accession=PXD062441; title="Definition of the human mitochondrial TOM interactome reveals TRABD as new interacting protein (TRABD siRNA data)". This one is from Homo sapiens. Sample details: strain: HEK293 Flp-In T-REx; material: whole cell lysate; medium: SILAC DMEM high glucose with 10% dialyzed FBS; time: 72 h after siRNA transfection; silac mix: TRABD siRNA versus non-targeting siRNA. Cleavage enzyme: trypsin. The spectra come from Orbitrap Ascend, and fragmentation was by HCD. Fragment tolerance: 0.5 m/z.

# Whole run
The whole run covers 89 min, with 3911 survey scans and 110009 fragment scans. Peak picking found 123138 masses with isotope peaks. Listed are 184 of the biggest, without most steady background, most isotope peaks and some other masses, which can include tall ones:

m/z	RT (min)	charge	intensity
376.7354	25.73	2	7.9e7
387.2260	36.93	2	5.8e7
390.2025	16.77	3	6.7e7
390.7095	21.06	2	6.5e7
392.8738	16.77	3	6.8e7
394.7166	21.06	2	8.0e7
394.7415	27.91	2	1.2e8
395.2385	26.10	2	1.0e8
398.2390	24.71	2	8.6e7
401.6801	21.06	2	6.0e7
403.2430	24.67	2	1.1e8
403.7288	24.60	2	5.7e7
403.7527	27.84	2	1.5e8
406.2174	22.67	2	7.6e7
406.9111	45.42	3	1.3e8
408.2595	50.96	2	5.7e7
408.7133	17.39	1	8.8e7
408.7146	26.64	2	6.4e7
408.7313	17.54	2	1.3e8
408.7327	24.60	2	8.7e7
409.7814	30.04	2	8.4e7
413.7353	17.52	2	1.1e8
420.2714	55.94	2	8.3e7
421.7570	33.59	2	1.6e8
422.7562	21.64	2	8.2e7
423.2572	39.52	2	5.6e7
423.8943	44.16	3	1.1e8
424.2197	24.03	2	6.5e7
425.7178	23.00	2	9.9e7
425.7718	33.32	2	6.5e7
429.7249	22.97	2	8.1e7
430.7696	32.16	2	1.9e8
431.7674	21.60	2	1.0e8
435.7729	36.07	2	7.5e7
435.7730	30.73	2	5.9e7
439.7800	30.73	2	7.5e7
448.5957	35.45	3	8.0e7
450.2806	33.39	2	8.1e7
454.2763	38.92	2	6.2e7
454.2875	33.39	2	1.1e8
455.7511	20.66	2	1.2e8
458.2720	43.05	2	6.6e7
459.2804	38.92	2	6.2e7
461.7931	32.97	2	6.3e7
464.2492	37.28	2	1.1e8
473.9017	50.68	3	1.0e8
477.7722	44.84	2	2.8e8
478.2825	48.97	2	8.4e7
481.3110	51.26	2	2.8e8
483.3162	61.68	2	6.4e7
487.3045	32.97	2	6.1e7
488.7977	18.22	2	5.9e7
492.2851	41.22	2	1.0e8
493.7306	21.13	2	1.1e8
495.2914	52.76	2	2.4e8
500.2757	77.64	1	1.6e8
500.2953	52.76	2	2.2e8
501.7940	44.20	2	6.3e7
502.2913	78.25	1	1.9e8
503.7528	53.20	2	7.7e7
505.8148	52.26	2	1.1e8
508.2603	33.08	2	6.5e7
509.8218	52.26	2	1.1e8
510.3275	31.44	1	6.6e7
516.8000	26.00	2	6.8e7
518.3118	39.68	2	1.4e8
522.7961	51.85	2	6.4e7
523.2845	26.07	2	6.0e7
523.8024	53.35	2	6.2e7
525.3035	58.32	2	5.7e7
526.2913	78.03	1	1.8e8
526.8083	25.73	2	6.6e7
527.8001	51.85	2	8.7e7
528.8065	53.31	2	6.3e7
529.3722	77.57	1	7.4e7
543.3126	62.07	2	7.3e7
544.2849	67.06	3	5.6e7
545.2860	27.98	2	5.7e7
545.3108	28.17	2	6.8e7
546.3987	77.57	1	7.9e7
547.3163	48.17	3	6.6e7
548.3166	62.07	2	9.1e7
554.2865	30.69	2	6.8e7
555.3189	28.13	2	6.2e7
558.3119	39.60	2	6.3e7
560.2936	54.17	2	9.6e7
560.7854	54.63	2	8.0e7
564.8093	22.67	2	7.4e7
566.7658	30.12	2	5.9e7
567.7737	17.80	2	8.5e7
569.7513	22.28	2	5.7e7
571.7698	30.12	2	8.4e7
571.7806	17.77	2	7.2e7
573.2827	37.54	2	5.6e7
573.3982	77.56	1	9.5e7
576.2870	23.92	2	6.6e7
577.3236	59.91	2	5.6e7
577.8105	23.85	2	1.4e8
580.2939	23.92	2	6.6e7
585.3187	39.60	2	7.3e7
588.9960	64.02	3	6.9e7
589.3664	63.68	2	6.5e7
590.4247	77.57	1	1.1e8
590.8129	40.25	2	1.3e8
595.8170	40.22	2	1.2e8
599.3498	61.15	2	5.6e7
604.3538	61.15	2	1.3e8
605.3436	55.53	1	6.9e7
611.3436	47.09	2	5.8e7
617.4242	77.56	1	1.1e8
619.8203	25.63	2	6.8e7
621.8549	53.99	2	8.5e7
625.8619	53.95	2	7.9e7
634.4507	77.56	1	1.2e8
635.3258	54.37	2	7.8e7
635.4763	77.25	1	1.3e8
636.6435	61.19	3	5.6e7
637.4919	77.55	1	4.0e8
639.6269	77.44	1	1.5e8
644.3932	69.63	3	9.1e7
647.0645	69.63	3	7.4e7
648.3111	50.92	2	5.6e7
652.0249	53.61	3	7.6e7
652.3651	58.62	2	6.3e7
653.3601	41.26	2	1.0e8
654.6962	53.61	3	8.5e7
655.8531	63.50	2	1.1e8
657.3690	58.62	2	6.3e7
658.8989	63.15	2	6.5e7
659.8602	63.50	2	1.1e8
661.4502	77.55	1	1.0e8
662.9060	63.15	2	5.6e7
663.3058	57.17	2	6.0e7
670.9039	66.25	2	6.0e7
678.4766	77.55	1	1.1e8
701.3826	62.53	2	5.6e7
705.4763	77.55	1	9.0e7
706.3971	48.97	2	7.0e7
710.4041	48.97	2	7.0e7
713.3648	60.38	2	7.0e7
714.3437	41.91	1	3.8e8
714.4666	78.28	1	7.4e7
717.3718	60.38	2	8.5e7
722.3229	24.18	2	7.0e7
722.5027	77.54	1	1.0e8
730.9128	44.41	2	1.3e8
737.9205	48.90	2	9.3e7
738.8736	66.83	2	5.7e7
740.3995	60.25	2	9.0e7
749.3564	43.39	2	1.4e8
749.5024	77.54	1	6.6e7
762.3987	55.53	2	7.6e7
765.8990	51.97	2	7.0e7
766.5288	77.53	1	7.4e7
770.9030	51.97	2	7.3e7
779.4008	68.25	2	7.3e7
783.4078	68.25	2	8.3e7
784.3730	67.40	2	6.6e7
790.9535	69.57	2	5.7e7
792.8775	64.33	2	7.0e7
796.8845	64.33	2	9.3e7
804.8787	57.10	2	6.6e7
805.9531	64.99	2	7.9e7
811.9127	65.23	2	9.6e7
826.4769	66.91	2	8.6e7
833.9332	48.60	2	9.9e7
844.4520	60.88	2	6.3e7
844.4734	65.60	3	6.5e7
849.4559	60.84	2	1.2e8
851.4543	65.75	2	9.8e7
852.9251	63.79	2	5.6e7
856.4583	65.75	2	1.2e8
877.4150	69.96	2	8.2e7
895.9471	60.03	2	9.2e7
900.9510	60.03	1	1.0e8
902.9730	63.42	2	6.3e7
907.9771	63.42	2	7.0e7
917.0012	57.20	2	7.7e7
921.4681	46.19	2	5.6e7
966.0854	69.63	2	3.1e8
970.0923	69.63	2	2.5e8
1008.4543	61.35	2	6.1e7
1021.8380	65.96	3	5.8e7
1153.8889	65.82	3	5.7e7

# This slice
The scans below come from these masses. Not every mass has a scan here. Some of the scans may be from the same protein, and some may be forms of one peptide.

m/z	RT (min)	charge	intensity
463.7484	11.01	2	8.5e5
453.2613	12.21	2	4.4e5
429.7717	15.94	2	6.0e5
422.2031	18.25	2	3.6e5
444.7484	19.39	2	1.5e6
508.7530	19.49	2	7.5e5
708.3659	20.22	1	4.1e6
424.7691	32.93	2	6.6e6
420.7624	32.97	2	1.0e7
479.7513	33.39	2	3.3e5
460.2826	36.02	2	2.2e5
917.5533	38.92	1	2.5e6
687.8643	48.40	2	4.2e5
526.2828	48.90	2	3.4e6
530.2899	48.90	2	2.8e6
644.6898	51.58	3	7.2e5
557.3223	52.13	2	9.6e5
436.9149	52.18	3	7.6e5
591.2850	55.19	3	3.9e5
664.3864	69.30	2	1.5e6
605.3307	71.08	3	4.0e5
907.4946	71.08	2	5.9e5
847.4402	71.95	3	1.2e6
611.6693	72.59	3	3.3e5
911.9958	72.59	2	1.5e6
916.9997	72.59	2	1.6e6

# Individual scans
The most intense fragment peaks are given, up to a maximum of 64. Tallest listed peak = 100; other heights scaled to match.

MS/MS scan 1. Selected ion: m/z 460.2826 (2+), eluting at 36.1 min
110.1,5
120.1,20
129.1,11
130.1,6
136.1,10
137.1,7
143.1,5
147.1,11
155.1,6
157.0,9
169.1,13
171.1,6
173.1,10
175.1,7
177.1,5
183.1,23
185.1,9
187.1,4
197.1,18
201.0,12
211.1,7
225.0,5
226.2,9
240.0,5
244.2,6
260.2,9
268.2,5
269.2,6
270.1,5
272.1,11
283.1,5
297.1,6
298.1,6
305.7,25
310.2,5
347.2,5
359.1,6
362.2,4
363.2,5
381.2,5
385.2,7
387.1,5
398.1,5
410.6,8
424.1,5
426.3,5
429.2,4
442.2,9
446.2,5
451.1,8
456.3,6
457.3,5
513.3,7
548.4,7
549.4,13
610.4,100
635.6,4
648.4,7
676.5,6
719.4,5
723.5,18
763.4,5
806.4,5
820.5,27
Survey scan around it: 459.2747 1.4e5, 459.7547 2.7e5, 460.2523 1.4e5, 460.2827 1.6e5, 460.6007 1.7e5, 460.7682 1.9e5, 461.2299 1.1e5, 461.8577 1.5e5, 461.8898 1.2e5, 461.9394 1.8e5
Peak assignments:
y5 610.4
y7 820.5
y5^2 305.7
b2 197.1
y6 723.5
a2 169.1
y1 185.1
y3 385.2
y4 513.3
y2-NH3 269.2
y2-H2O 268.2
b3 310.2
Top hit: VPIPQVTR[Label:13C(6)15N(4)]
How sure: high, 99%
Source protein: Ribosome-recycling factor, mitochondrial (MRRF, Q96E11)

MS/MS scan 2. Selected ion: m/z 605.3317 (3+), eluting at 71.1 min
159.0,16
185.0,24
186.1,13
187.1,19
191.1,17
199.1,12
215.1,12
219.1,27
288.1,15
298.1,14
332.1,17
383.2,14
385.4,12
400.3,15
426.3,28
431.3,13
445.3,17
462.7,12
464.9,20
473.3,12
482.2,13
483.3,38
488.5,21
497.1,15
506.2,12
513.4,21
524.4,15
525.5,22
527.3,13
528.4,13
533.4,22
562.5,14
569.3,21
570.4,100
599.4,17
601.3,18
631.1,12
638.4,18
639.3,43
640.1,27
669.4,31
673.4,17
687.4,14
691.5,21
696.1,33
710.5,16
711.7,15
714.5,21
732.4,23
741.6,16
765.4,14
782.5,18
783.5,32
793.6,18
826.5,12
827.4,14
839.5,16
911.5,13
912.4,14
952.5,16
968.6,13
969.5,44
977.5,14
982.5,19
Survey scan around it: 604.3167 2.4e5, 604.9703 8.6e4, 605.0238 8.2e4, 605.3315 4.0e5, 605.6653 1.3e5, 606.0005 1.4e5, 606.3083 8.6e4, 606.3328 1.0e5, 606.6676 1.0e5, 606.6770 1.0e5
Peak assignments:
y5 570.4
y9 969.5
y4 483.3
y7 783.5
y6 669.4
y3 426.3
b2 219.1
y1 185.0
b6 732.4
a2 191.1
prec-H2O^3 599.4
b3 332.1
b4 445.3
imm(W) 159.0
y9-NH3 952.5
y8 912.4
y7-H2O 765.4
Top hit: FALITWIGENVSGLQR[Label:13C(6)15N(4)]
How sure: high, 99%
Source protein: Coactosin-like protein (COTL1, Q14019)

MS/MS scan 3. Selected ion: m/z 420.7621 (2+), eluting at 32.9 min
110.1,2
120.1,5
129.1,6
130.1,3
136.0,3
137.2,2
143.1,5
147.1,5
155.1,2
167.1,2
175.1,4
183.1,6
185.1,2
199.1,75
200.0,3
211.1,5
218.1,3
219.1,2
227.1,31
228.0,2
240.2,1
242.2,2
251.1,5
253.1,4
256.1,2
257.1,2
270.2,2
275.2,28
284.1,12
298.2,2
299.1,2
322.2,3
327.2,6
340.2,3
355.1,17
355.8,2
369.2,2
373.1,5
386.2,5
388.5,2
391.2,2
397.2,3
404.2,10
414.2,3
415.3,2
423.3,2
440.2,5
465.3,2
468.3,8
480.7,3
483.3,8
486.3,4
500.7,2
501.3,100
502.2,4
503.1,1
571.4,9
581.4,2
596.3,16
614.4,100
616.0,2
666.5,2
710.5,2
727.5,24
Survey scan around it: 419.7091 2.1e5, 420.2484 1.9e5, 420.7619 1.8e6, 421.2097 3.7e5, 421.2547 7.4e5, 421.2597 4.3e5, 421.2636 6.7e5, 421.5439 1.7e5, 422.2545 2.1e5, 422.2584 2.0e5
Peak assignments:
y5 501.3
y6 614.4
a2 199.1
b2 227.1
y3 275.2
y7 727.5
y7-H2O^2 355.1
y6-H2O 596.3
y4 404.2
y5-H2O 483.3
y1-H2O 129.1
y1 147.1
y5^2 251.1
y4-H2O 386.2
y5 iso1 502.2
b3-H2O 322.2
b3 340.2
y2 218.1
Top hit: IILPEGAK
How sure: high, 99%
Source protein: Dolichyl-diphosphooligosaccharide--protein glycosyltransferase subunit 1 (RPN1, P04843)

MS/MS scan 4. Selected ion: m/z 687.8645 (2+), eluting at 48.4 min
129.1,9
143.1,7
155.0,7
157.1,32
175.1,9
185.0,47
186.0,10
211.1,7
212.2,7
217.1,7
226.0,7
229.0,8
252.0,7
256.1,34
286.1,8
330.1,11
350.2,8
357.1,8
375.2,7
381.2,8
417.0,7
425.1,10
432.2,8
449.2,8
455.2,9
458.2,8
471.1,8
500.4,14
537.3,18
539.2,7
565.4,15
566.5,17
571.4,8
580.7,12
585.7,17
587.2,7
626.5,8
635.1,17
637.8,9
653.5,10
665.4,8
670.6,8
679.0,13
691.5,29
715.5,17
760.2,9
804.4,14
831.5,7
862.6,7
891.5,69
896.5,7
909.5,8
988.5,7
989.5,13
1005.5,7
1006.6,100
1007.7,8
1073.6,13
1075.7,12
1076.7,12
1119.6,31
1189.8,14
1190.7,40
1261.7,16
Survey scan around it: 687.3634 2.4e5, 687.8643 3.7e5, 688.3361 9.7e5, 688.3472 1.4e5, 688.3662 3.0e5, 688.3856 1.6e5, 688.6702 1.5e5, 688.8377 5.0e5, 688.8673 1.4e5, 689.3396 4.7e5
Peak assignments:
y8 1006.6
y7 891.5
y1 or b2 185.0
y10 1190.7
b3 256.1
a2 157.1
y9 1119.6
y5 691.5
y11 1261.7
y6 804.4
prec-H2O^2 679.0
y8-NH3 989.5
y3 449.2
y2 286.1
y3-NH3 432.2
b9-NH3 909.5
b6 571.4
y8 iso1 1007.7
y8-H2O 988.5
Top hit: IAAIDSLNQYTR[Label:13C(6)15N(4)]
How sure: high, 99%
Source protein: Kynurenine--oxoglutarate transaminase 3 (KYAT3, Q6YP21)

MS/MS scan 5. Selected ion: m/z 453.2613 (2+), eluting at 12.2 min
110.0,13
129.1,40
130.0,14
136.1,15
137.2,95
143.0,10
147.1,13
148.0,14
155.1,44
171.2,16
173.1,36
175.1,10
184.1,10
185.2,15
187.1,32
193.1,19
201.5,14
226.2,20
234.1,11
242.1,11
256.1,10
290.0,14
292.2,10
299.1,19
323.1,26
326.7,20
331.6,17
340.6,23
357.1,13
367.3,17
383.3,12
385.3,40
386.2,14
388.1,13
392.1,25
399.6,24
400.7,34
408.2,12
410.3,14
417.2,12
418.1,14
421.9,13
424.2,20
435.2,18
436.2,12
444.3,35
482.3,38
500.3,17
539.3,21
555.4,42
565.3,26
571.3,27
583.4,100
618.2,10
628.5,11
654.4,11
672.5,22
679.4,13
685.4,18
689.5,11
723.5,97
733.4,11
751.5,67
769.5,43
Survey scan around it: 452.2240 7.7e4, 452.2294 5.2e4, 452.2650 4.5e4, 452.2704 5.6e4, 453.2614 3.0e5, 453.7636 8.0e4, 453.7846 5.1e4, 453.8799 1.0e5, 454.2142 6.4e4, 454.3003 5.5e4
Peak assignments:
b5 583.4
y1-H2O 137.2
b7 751.5
y1 155.1
b4 482.3
a2 173.1
prec-H2O^2 444.3
y3 323.1
b5-H2O 565.3
y5 539.3
y4 424.2
y2 226.2
b3 367.3
b7-H2O 733.4
Top hit: SIR[Label:13C(6)15N(4)]DTPAK[Label:13C(6)15N(2)]
How sure: high, 99%
Source protein: Nucleophosmin (NPM1, P06748)

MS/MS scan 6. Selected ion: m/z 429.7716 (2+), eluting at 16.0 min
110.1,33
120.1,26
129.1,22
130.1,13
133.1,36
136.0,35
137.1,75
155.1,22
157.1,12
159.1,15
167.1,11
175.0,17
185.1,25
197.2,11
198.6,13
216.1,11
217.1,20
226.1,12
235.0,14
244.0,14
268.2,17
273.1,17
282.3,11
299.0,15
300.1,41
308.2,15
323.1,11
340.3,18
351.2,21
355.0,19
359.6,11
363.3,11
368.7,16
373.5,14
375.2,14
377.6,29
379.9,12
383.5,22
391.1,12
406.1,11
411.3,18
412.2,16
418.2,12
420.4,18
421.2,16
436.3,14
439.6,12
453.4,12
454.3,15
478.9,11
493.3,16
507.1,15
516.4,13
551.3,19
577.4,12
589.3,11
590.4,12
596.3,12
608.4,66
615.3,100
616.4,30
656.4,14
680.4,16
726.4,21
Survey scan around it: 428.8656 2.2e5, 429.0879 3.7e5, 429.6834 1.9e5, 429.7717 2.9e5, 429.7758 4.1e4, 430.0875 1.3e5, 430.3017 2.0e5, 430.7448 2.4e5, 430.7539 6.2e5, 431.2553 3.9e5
Peak assignments:
y1-H2O 137.1
y6 608.4
y1 155.1
y5 551.3
y2 268.2
b3 308.2
y4 454.3
y4-H2O 436.3
Top hit: NK[Label:13C(6)15N(2)]GPVSIK[Label:13C(6)15N(2)]
How sure: high, 99%
Source protein: Splicing factor 3A subunit 1 (SF3A1, Q15459)

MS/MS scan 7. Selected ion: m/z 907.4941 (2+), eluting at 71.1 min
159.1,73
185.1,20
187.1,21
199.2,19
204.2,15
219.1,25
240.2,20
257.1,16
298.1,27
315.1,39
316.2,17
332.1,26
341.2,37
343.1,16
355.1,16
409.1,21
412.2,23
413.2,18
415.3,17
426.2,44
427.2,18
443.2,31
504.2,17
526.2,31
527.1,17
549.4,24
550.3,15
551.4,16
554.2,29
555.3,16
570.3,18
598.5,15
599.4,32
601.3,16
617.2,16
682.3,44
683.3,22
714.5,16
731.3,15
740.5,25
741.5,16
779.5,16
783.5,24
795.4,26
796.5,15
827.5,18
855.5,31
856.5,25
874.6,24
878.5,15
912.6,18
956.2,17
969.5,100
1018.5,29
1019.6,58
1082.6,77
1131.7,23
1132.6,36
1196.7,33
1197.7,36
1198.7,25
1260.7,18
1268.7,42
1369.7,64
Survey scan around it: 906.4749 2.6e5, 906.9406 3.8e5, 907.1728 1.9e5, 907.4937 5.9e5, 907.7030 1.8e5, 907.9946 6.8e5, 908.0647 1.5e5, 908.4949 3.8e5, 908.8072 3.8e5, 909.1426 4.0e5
Same neutral mass as scan 2, at another charge and at about the same time. Shared peaks include scan 2's b2, b3, y1, y3, y5, y7, y8 and y9.
Peak assignments:
y9 969.5
y10 1082.6
imm(W) 159.1
y12 1369.7
y3 426.2
y11 1268.7
b3 332.1
b2 219.1
y7 783.5
y1 185.1
y5 570.3
b7-H2O 827.5
y8 912.6
b6-H2O 714.5
Top hit: FALITWIGENVSGLQR[Label:13C(6)15N(4)]
How sure: high, 99%
Source protein: Coactosin-like protein (COTL1, Q14019)

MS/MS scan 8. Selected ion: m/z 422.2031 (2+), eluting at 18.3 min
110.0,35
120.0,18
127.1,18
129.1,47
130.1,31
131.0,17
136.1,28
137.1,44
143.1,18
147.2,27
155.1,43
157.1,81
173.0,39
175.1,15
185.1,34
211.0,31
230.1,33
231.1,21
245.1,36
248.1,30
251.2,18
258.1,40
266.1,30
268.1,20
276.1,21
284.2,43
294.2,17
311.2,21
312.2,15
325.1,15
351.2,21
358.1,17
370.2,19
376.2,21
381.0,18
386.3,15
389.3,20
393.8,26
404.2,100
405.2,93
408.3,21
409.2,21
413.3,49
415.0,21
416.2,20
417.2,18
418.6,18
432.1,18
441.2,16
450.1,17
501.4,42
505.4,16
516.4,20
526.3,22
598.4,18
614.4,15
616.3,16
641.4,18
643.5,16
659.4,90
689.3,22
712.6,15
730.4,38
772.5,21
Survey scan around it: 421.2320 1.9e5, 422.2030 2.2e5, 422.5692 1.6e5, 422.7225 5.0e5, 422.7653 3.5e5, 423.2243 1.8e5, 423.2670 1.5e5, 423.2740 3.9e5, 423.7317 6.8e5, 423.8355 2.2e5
Peak assignments:
y5 659.4
a2 157.1
prec-H2O^2 413.3
y1-H2O 137.1
y2 284.2
y1 155.1
b2 185.1
b6 689.3
y4-H2O 526.3
y6 772.5
Top hit: ALDEMEK[Label:13C(6)15N(2)]
How sure: high, 98%
Source protein: Paraspeckle component 1 (PSPC1, Q8WXF1)

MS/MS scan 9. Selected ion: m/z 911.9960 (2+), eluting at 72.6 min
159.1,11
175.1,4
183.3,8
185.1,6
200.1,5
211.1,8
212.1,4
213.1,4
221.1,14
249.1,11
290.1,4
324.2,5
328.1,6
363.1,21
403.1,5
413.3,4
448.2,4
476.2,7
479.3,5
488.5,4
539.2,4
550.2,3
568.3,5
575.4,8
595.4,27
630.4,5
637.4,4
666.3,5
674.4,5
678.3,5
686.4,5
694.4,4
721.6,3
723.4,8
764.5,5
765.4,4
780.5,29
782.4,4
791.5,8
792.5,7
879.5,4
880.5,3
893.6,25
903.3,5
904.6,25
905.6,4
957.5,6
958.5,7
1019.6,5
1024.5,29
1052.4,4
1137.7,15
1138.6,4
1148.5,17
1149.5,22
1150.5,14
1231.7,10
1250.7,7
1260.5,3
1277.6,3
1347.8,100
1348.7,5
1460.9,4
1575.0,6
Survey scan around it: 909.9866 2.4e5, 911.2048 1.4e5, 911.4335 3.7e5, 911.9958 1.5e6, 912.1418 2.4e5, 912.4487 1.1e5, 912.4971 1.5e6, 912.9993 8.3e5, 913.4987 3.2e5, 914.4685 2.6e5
Peak assignments:
y13 1347.8
y8 780.5
y10 1024.5
y9 893.6
b3 363.1
y11 1137.7
a2 221.1
b2 249.1
y7 723.4
y12 1250.7
b4 476.2
y15 1575.0
y13 iso1 1348.7
y6 666.3
y13^2 674.4
b6 686.4
a4 448.2
y14 1460.9
y1 175.1
y11 iso1 1138.6
b7-NH3 782.4
Top hit: TFNLPLLMLGGGGYTIR
How sure: high, 99%
Source protein: Histone deacetylase 2 (HDAC2, Q92769)

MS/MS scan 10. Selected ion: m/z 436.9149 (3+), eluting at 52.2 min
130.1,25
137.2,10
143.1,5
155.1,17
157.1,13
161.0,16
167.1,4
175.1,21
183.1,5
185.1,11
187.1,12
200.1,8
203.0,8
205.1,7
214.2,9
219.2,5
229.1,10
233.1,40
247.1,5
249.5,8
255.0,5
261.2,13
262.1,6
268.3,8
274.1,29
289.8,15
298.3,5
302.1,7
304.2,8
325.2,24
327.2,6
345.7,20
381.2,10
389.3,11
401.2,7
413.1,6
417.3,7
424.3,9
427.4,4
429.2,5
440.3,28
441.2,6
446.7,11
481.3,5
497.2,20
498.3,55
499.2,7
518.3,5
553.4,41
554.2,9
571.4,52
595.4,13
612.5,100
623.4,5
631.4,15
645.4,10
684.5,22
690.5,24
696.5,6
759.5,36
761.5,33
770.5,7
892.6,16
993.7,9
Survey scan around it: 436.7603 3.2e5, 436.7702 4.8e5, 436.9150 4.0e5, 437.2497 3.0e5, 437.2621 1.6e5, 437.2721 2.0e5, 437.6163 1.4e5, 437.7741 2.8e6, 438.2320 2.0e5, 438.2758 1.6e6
Peak assignments:
y5 553.4
y7 761.5
y4 440.3
y6 690.5
a2 175.1
y6^2 345.7
y9^2 497.2
y8 892.6
y11-H2O^2 595.4
a4 389.3
y1 or b2-H2O 185.1
y8^2 446.7
y7^2 381.2
y9 993.7
b2 203.0
b4 417.3
y4 iso1 441.2
y3 327.2
y1-H2O 167.1
Top hit: TTITMAHLLAAR[Label:13C(6)15N(4)]
How sure: high, 99%
Source protein: Protein FAM98B (FAM98B, Q52LJ0)

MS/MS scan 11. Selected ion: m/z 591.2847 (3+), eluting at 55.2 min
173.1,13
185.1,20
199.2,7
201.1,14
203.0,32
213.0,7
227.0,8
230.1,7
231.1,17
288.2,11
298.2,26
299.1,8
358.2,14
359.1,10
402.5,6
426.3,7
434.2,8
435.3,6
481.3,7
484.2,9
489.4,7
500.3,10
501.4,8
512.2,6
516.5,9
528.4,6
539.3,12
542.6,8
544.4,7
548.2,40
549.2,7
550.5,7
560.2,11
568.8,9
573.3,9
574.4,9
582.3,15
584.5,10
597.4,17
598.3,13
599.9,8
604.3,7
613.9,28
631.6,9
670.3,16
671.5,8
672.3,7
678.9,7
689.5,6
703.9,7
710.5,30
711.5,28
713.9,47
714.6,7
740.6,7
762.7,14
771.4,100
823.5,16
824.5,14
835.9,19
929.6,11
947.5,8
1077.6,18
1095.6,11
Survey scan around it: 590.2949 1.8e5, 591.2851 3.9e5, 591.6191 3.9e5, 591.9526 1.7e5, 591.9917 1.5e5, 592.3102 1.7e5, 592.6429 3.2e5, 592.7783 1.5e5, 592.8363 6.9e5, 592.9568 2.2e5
Peak assignments:
y12^2 771.4
y11^2 713.9
y8^2 548.2
a2 203.0
y9^2 613.9
y1 185.1
y13^2 835.9
b2 231.1
y10^2 670.3
y8 1095.6
b2-H2O 213.0
Top hit: TEDSLMPEEEFLR[Label:13C(6)15N(4)]R[Label:13C(6)15N(4)]
How sure: high, 99%
Source protein: Splicing factor 3A subunit 1 (SF3A1, Q15459)

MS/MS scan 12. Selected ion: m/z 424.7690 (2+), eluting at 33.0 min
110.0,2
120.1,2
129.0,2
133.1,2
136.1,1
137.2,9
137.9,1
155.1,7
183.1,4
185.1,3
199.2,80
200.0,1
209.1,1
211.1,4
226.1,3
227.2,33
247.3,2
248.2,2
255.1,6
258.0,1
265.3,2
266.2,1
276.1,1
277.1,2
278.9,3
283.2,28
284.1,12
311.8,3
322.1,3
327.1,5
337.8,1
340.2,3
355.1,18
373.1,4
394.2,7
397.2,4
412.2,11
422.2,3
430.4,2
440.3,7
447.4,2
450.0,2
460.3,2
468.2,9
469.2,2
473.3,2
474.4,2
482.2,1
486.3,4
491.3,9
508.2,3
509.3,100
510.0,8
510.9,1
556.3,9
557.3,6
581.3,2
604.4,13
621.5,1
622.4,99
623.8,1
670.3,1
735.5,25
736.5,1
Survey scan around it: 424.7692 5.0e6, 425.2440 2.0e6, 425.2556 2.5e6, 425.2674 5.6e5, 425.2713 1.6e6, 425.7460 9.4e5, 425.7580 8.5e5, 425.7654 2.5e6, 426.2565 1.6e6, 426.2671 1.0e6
Relative to scan 3, the neutral mass is about 8.01 Da heavier. The peaks in common include that scan's b2 and b3. Shifted by that mass: scan 3's y1 to 155.1, y2 to 226.1, y3 to 283.2, y4 to 412.2, y5 to 509.3.
Peak assignments:
y5 509.3
y6 622.4
a2 199.2
b2 227.2
y3 283.2
y7 735.5
y6-H2O 604.4
y4 412.2
y1-H2O 137.2
y5-H2O 491.3
y4-H2O 394.2
y1 155.1
y5^2 255.1
b3 340.2
y2 226.1
y6^2 311.8
y7 iso1 736.5
Top hit: IILPEGAK[Label:13C(6)15N(2)]
How sure: high, 99%
Source protein: Dolichyl-diphosphooligosaccharide--protein glycosyltransferase subunit 1 (RPN1, P04843)

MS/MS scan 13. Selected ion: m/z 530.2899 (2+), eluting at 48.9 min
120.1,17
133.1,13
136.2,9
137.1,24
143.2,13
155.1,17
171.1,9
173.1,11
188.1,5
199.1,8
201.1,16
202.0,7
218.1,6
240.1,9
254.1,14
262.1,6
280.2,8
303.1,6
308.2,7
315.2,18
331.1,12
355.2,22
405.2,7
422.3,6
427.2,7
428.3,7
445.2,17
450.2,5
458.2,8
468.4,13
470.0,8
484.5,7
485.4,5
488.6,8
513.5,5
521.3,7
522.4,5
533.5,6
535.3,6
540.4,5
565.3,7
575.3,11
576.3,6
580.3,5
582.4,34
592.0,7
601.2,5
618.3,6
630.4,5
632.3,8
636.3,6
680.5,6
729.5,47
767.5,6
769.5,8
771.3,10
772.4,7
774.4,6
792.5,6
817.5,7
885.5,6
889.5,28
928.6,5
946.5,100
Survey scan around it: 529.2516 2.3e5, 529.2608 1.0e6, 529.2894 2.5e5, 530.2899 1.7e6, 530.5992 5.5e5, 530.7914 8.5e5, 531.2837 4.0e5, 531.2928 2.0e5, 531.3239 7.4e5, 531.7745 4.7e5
Peak assignments:
y8 946.5
y6 729.5
y5 582.4
y7 889.5
y1-H2O 137.1
y3 355.2
imm(F) 120.1
y1 155.1
y7^2 445.2
y2 254.1
y4 468.4
a2 143.2
b3 331.1
b2 171.1
prec-H2O^2 521.3
y5-NH3 565.3
a3 303.1
Top hit: LGC[Carbamidomethyl]FNLTVK[Label:13C(6)15N(2)]
How sure: high, 99%
Source protein: Histone deacetylase 2 (HDAC2, Q92769)

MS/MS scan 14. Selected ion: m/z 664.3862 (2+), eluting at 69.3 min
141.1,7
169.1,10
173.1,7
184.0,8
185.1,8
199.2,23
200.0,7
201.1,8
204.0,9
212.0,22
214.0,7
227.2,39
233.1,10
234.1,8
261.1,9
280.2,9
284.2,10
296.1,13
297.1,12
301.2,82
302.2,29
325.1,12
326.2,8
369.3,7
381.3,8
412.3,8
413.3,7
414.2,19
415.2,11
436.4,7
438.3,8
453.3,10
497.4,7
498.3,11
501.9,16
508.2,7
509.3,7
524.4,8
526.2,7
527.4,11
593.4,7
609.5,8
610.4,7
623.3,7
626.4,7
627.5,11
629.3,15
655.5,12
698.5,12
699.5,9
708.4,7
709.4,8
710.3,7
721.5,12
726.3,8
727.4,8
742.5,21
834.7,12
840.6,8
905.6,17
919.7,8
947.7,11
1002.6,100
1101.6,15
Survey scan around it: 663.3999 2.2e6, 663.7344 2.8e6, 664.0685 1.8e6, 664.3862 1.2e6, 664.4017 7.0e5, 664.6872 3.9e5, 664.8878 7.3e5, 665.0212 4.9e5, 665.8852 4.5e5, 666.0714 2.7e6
Peak assignments:
y8 1002.6
b2 227.2
a2 199.2
y6 742.5
y7 905.6
y8^2 501.9
y9 1101.6
y5 629.3
prec-H2O^2 655.5
y4 498.3
y7^2 453.3
y2-H2O 280.2
y1 185.1
b3 326.2
y3 369.3
Top hit: LLVPYLMEAIR[Label:13C(6)15N(4)]
How sure: high, 99%
Source protein: Hydroxyacyl-coenzyme A dehydrogenase, mitochondrial (HADH, Q16836)

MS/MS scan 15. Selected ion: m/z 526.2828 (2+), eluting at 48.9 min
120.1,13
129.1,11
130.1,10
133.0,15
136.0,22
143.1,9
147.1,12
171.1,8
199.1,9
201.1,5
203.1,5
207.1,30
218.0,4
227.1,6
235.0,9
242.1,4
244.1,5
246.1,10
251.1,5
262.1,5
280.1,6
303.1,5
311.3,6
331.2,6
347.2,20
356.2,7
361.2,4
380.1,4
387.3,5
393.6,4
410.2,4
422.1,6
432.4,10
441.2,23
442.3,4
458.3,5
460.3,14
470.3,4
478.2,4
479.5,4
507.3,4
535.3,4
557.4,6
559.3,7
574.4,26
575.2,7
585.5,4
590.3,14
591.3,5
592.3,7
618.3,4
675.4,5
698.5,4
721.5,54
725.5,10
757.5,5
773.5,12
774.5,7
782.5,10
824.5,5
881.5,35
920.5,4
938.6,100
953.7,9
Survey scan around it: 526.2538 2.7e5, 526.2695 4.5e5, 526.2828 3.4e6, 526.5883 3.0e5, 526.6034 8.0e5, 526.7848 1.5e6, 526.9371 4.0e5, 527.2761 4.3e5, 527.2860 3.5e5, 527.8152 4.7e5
Against scan 13, the neutral mass is about 8.01 Da lighter. Shared peaks include that scan's b2 and b3. Shifted by that mass: scan 13's y1 to 147.1, y2 to 246.1, y3 to 347.2, y4 to 460.3, y5 to 574.4.
Peak assignments:
y8 938.6
y6 721.5
y7 881.5
y5 574.4
y7^2 441.2
y3 347.2
y4 460.3
imm(F) 120.1
y1 147.1
y1-H2O 129.1
y2 246.1
y7-H2O^2 432.4
a2 143.1
b2 171.1
b5 592.3
y5-NH3 557.4
b3 331.2
a3 303.1
b4 478.2
y6^2 361.2
y8-H2O 920.5
Top hit: LGC[Carbamidomethyl]FNLTVK
How sure: high, 99%
Source protein: Histone deacetylase 2 (HDAC2, Q92769)

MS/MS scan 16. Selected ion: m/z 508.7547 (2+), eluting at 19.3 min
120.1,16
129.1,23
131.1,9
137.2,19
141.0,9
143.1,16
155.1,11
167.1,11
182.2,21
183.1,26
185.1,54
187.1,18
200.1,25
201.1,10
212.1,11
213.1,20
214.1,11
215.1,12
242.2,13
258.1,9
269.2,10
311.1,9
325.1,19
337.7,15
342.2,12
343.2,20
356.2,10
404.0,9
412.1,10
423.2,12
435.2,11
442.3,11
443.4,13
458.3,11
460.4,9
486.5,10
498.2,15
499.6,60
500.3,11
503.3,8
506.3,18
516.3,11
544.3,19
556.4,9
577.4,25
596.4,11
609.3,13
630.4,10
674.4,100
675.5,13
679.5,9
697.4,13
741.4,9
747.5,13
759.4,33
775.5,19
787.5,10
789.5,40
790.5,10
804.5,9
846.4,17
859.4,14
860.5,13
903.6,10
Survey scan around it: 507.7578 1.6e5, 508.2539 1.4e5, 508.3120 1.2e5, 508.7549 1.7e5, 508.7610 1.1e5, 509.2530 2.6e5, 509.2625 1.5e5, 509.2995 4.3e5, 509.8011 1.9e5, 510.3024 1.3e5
Peak assignments:
y6 674.4
prec-H2O^2 499.6
y1 185.1
y7 789.5
y5 577.4
a2 200.1
b3 or y3 343.2
b7 775.5
y4 506.3
y2 242.2
y6 iso1 675.5
b4-NH3 423.2
y1-H2O 167.1
y7 iso1 790.5
Top hit: QVDPAYTGR[Label:13C(6)15N(4)]
How sure: high, 99%
Source protein: Epidermal growth factor receptor substrate 15-like 1 (EPS15L1, Q9UBC2)

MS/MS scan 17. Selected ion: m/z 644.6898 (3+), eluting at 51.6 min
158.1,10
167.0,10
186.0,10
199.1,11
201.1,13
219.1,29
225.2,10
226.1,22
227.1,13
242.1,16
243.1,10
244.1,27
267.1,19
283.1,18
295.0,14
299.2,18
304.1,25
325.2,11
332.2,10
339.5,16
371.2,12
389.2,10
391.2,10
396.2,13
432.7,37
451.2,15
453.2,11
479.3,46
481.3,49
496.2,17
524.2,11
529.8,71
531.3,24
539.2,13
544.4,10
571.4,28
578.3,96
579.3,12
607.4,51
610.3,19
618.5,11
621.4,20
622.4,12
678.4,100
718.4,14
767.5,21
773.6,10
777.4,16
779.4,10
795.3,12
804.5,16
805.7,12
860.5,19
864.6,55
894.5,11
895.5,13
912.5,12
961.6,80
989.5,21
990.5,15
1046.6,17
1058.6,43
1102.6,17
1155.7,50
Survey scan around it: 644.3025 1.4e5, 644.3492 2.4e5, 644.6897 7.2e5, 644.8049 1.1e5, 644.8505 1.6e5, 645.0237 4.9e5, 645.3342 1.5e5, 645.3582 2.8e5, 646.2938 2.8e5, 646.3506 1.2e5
Peak assignments:
b7 678.4
y11^2 578.3
y9 961.6
y10^2 529.8
y8 864.6
b6 607.4
y11 1155.7
y9^2 481.3
b5 479.3
y10 1058.6
y8^2 432.7
y5 571.4
y2 244.1
b2 226.1
y7 767.5
b3 283.1
b8 777.4
Top hit: [Carbamidomethyl]-PAGPVQAVPPPPPVPTEPK
How sure: medium, 70%
Other contenders: something unlisted (very low, 30%)
Source protein: Splicing factor 3A subunit 1 (SF3A1, Q15459), if the peptide is right

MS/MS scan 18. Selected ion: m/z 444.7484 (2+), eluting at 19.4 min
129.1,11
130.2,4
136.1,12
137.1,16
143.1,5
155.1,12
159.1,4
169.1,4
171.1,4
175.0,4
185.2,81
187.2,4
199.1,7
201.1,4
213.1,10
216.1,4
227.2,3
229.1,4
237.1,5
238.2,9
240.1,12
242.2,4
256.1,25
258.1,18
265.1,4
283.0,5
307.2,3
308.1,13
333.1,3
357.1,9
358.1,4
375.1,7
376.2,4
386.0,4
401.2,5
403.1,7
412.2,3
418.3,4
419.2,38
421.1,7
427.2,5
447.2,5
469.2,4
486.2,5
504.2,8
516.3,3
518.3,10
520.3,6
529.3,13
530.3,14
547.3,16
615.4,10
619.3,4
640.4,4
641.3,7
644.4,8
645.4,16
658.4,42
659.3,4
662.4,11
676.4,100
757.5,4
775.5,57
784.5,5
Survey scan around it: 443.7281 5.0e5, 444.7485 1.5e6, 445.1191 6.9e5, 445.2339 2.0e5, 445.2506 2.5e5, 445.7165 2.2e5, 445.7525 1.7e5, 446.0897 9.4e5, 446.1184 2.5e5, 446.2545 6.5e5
Peak assignments:
y5 676.4
a2 185.2
y6 775.5
y3 419.2
y2 256.1
y1-H2O 137.1
y4 547.3
y4-NH3 530.3
y4-H2O 529.3
y1 155.1
imm(Y) 136.1
b2 213.1
b5-H2O 615.4
y2-H2O 238.2
y3-H2O 401.2
y6-H2O 757.5
Top hit: LVEQYTK[Label:13C(6)15N(2)]
How sure: high, 99%
Source protein: Splicing factor 3A subunit 1 (SF3A1, Q15459)

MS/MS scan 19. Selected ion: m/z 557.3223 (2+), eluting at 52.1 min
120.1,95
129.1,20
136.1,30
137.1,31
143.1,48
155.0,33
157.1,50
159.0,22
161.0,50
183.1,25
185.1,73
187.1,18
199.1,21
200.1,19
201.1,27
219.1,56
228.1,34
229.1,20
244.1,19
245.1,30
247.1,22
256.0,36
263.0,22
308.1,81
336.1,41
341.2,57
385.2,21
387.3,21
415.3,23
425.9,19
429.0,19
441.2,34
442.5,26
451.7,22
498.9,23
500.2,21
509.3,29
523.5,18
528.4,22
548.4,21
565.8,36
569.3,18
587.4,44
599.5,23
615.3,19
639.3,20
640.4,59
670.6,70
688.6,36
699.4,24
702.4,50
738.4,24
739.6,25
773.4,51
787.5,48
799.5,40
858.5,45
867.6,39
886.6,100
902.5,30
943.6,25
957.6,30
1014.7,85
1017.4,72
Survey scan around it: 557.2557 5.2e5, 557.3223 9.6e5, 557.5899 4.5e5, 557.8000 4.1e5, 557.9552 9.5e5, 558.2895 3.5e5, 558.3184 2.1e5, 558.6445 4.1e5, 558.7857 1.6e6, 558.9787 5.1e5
Peak assignments:
y8 886.6
imm(F) 120.1
y10 1014.7
y6 670.6
b2 157.1
y6^2 336.1
y7 799.5
b3 228.1
y1 155.0
y1-H2O 137.1
y9 957.6
b8 699.4
y3 415.3
y5 599.5
y4 528.4
prec-H2O^2 548.4
a2 129.1
Top hit: VGASEAALFLK[Label:13C(6)15N(2)]
How sure: high, 99%
Source protein: Epidermal growth factor receptor substrate 15-like 1 (EPS15L1, Q9UBC2)

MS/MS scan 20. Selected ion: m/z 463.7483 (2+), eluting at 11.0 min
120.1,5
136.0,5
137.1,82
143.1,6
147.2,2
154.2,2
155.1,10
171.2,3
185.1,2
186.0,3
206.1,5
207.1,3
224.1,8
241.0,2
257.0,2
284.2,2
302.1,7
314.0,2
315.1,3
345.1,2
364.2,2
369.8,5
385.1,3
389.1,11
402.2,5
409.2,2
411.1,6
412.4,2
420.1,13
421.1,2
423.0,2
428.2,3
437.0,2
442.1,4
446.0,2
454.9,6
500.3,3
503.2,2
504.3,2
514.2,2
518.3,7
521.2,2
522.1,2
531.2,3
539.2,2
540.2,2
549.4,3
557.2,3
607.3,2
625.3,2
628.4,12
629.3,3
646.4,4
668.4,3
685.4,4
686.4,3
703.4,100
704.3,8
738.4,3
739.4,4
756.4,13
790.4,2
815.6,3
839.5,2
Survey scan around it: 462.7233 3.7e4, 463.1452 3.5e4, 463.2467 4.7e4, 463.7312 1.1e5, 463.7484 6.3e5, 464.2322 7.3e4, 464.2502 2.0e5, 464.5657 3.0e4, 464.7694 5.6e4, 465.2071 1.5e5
Peak assignments:
y6 703.4
y1-H2O 137.1
y7^2 420.1
y5-H2O 628.4
y3 389.1
y1 155.1
b2 224.1
y6 iso1 704.3
y4 518.3
y2 302.1
imm(F) 120.1
b2-H2O 206.1
y6-H2O 685.4
y5 646.4
y4-H2O 500.3
y7 839.5
b5-NH3 521.2
y2-H2O 284.2
b6 625.3
b4 409.2
Top hit: SK[Label:13C(6)15N(2)]GQESFK[Label:13C(6)15N(2)]
How sure: high, 99%
Source protein: Nucleophosmin (NPM1, P06748)

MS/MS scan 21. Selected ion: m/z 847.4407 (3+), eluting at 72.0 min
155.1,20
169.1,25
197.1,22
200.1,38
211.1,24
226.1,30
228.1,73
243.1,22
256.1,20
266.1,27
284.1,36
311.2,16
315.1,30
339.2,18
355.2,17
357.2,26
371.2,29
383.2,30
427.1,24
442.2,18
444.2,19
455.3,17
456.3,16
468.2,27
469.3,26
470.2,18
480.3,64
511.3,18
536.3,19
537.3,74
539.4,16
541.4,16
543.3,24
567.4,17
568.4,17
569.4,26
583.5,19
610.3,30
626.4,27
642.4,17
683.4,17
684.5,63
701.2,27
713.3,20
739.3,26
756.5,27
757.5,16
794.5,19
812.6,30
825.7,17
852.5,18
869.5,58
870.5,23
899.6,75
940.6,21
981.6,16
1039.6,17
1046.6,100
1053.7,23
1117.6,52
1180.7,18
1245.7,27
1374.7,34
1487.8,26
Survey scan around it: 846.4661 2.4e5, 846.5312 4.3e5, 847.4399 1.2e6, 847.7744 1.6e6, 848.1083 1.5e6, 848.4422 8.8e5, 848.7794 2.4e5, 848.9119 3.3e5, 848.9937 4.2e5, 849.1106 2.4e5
Peak assignments:
y9 1046.6
y8 899.6
y5 537.3
b2 228.1
y4 480.3
y6 684.5
y10 1117.6
a2 200.1
y2 284.1
y12 1374.7
y7 or b15-H2O^2 812.6
y3 383.2
b6 610.3
b3 315.1
y11 1245.7
y2-H2O 266.1
y13 1487.8
b2-NH3 211.1
b10 1053.7
b9 940.6
y1 155.1
b8-NH3 or y7-H2O 794.5
b5 511.3
Top hit: NLSPVVSNELLEQAFSQFGPVEK[Label:13C(6)15N(2)]
How sure: high, 99%
Source protein: Paraspeckle component 1 (PSPC1, Q8WXF1)

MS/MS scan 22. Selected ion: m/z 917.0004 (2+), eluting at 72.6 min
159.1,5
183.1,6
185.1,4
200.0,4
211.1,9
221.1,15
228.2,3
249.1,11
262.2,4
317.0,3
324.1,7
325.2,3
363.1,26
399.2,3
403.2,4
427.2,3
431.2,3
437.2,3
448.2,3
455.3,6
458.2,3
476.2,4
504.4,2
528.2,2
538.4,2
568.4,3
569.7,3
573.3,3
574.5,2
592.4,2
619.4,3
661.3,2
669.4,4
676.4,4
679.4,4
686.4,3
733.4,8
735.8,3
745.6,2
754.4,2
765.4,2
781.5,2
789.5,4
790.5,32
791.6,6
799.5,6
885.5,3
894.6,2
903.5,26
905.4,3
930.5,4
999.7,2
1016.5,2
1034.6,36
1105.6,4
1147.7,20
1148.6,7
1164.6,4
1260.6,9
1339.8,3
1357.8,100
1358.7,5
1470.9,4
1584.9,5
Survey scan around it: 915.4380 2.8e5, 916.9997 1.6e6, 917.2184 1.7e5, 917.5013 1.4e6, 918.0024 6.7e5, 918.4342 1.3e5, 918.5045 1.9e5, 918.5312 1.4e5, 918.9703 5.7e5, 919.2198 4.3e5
Compared with scan 9, the neutral mass is about 10.01 Da heavier. The peaks in common include scan 9's b2, b3, b4 and b6. Moved by the same mass: scan 9's y1 to 185.1, y6 to 676.4, y7 to 733.4, y8 to 790.5, y9 to 903.5.
Peak assignments:
y13 1357.8
y10 1034.6
y8 790.5
y9 903.5
b3 363.1
y11 1147.7
a2 221.1
b2 249.1
y12 1260.6
y7 733.4
y11 iso1 1148.6
b7 799.5
y8 iso1 791.6
y13 iso1 1358.7
y15 1584.9
b4 476.2
y13^2 679.4
b8 930.5
y14 1470.9
y6 676.4
y1 185.1
b6-NH3 669.4
a4 448.2
b6 686.4
b4-H2O 458.2
y5 619.4
b5 573.3
y3 399.2
y13-H2O 1339.8
y9-H2O 885.5
y10-H2O 1016.5
b7-H2O 781.5
Top hit: TFNLPLLMLGGGGYTIR[Label:13C(6)15N(4)]
How sure: high, 99%
Source protein: Histone deacetylase 2 (HDAC2, Q92769)

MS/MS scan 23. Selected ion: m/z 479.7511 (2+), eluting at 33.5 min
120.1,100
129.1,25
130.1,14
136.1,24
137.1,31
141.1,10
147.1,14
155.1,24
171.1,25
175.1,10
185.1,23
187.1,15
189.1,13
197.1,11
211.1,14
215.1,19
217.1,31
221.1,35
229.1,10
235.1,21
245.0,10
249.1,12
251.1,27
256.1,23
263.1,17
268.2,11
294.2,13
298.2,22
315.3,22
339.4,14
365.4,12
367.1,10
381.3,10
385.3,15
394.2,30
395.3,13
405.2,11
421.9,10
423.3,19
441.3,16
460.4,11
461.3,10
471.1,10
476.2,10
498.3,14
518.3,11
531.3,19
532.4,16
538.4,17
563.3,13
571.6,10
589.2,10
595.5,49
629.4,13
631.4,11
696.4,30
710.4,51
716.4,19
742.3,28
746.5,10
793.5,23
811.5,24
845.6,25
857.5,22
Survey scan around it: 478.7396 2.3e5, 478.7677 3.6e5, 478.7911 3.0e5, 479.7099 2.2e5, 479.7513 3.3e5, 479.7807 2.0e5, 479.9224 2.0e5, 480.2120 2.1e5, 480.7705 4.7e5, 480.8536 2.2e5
Peak assignments:
y5 595.5
y1-H2O 137.1
y6 696.4
y7 811.5
y1 155.1
y2 256.1
a2 235.1
b2 263.1
y3 385.3
y4 498.3
b2-H2O 245.0
prec-H2O^2 471.1
Top hit: FDTPLETK[Label:13C(6)15N(2)]
How sure: high, 99%
Source protein: Lysosomal alpha-mannosidase (MAN2B1, O00754)

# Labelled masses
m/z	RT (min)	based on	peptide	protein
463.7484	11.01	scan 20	SK[Label:13C(6)15N(2)]GQESFK[Label:13C(6)15N(2)]	NPM1
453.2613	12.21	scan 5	SIR[Label:13C(6)15N(4)]DTPAK[Label:13C(6)15N(2)]	NPM1
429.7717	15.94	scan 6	NK[Label:13C(6)15N(2)]GPVSIK[Label:13C(6)15N(2)]	SF3A1
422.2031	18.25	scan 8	ALDEMEK[Label:13C(6)15N(2)]	PSPC1
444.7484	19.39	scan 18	LVEQYTK[Label:13C(6)15N(2)]	SF3A1
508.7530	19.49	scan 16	QVDPAYTGR[Label:13C(6)15N(4)]	EPS15L1
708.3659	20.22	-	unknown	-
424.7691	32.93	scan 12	IILPEGAK[Label:13C(6)15N(2)]	RPN1
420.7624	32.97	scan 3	IILPEGAK	RPN1
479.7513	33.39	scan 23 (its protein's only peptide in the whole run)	FDTPLETK[Label:13C(6)15N(2)]	MAN2B1 (rests on one peptide)
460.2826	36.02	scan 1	VPIPQVTR[Label:13C(6)15N(4)]	MRRF
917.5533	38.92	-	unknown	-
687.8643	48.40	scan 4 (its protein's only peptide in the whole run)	IAAIDSLNQYTR[Label:13C(6)15N(4)]	KYAT3 (rests on one peptide)
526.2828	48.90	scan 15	LGC[Carbamidomethyl]FNLTVK	HDAC2
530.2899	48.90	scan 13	LGC[Carbamidomethyl]FNLTVK[Label:13C(6)15N(2)]	HDAC2
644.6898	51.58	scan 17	[Carbamidomethyl]-PAGPVQAVPPPPPVPTEPK (uncertain)	SF3A1, if the peptide is right
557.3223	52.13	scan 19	VGASEAALFLK[Label:13C(6)15N(2)]	EPS15L1
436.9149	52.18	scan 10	TTITMAHLLAAR[Label:13C(6)15N(4)]	FAM98B
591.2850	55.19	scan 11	TEDSLMPEEEFLR[Label:13C(6)15N(4)]R[Label:13C(6)15N(4)]	SF3A1
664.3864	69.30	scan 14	LLVPYLMEAIR[Label:13C(6)15N(4)]	HADH
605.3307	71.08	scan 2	FALITWIGENVSGLQR[Label:13C(6)15N(4)]	COTL1
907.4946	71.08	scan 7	FALITWIGENVSGLQR[Label:13C(6)15N(4)]	COTL1
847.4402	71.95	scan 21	NLSPVVSNELLEQAFSQFGPVEK[Label:13C(6)15N(2)]	PSPC1
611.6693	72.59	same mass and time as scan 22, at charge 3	TFNLPLLMLGGGGYTIR[Label:13C(6)15N(4)]	HDAC2
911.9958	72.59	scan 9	TFNLPLLMLGGGGYTIR	HDAC2
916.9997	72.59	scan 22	TFNLPLLMLGGGGYTIR[Label:13C(6)15N(4)]	HDAC2

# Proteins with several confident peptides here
- Scans 5 and 20: 2 peptides of Nucleophosmin (NPM1, P06748). These scans cover residues 195-202 and 222-229 of its 294 residues.
- Scans 6, 11 and 18: 3 peptides of Splicing factor 3A subunit 1 (SF3A1, Q15459). These scans cover residues 211-217 and 687-708 of its 793 residues. Scan 17 may belong here too.
- Scans 8 and 21: 2 peptides of Paraspeckle component 1 (PSPC1, Q8WXF1). These scans cover residues 162-184 and 281-287 of its 523 residues.
- Scans 9, 13, 15 and 22: 2 peptides of Histone deacetylase 2 (HDAC2, Q92769). These scans cover residues 272-280 and 291-307 of its 488 residues.
- Scans 16 and 19: 2 peptides of Epidermal growth factor receptor substrate 15-like 1 (EPS15L1, Q9UBC2). These scans cover residues 25-44 of its 864 residues.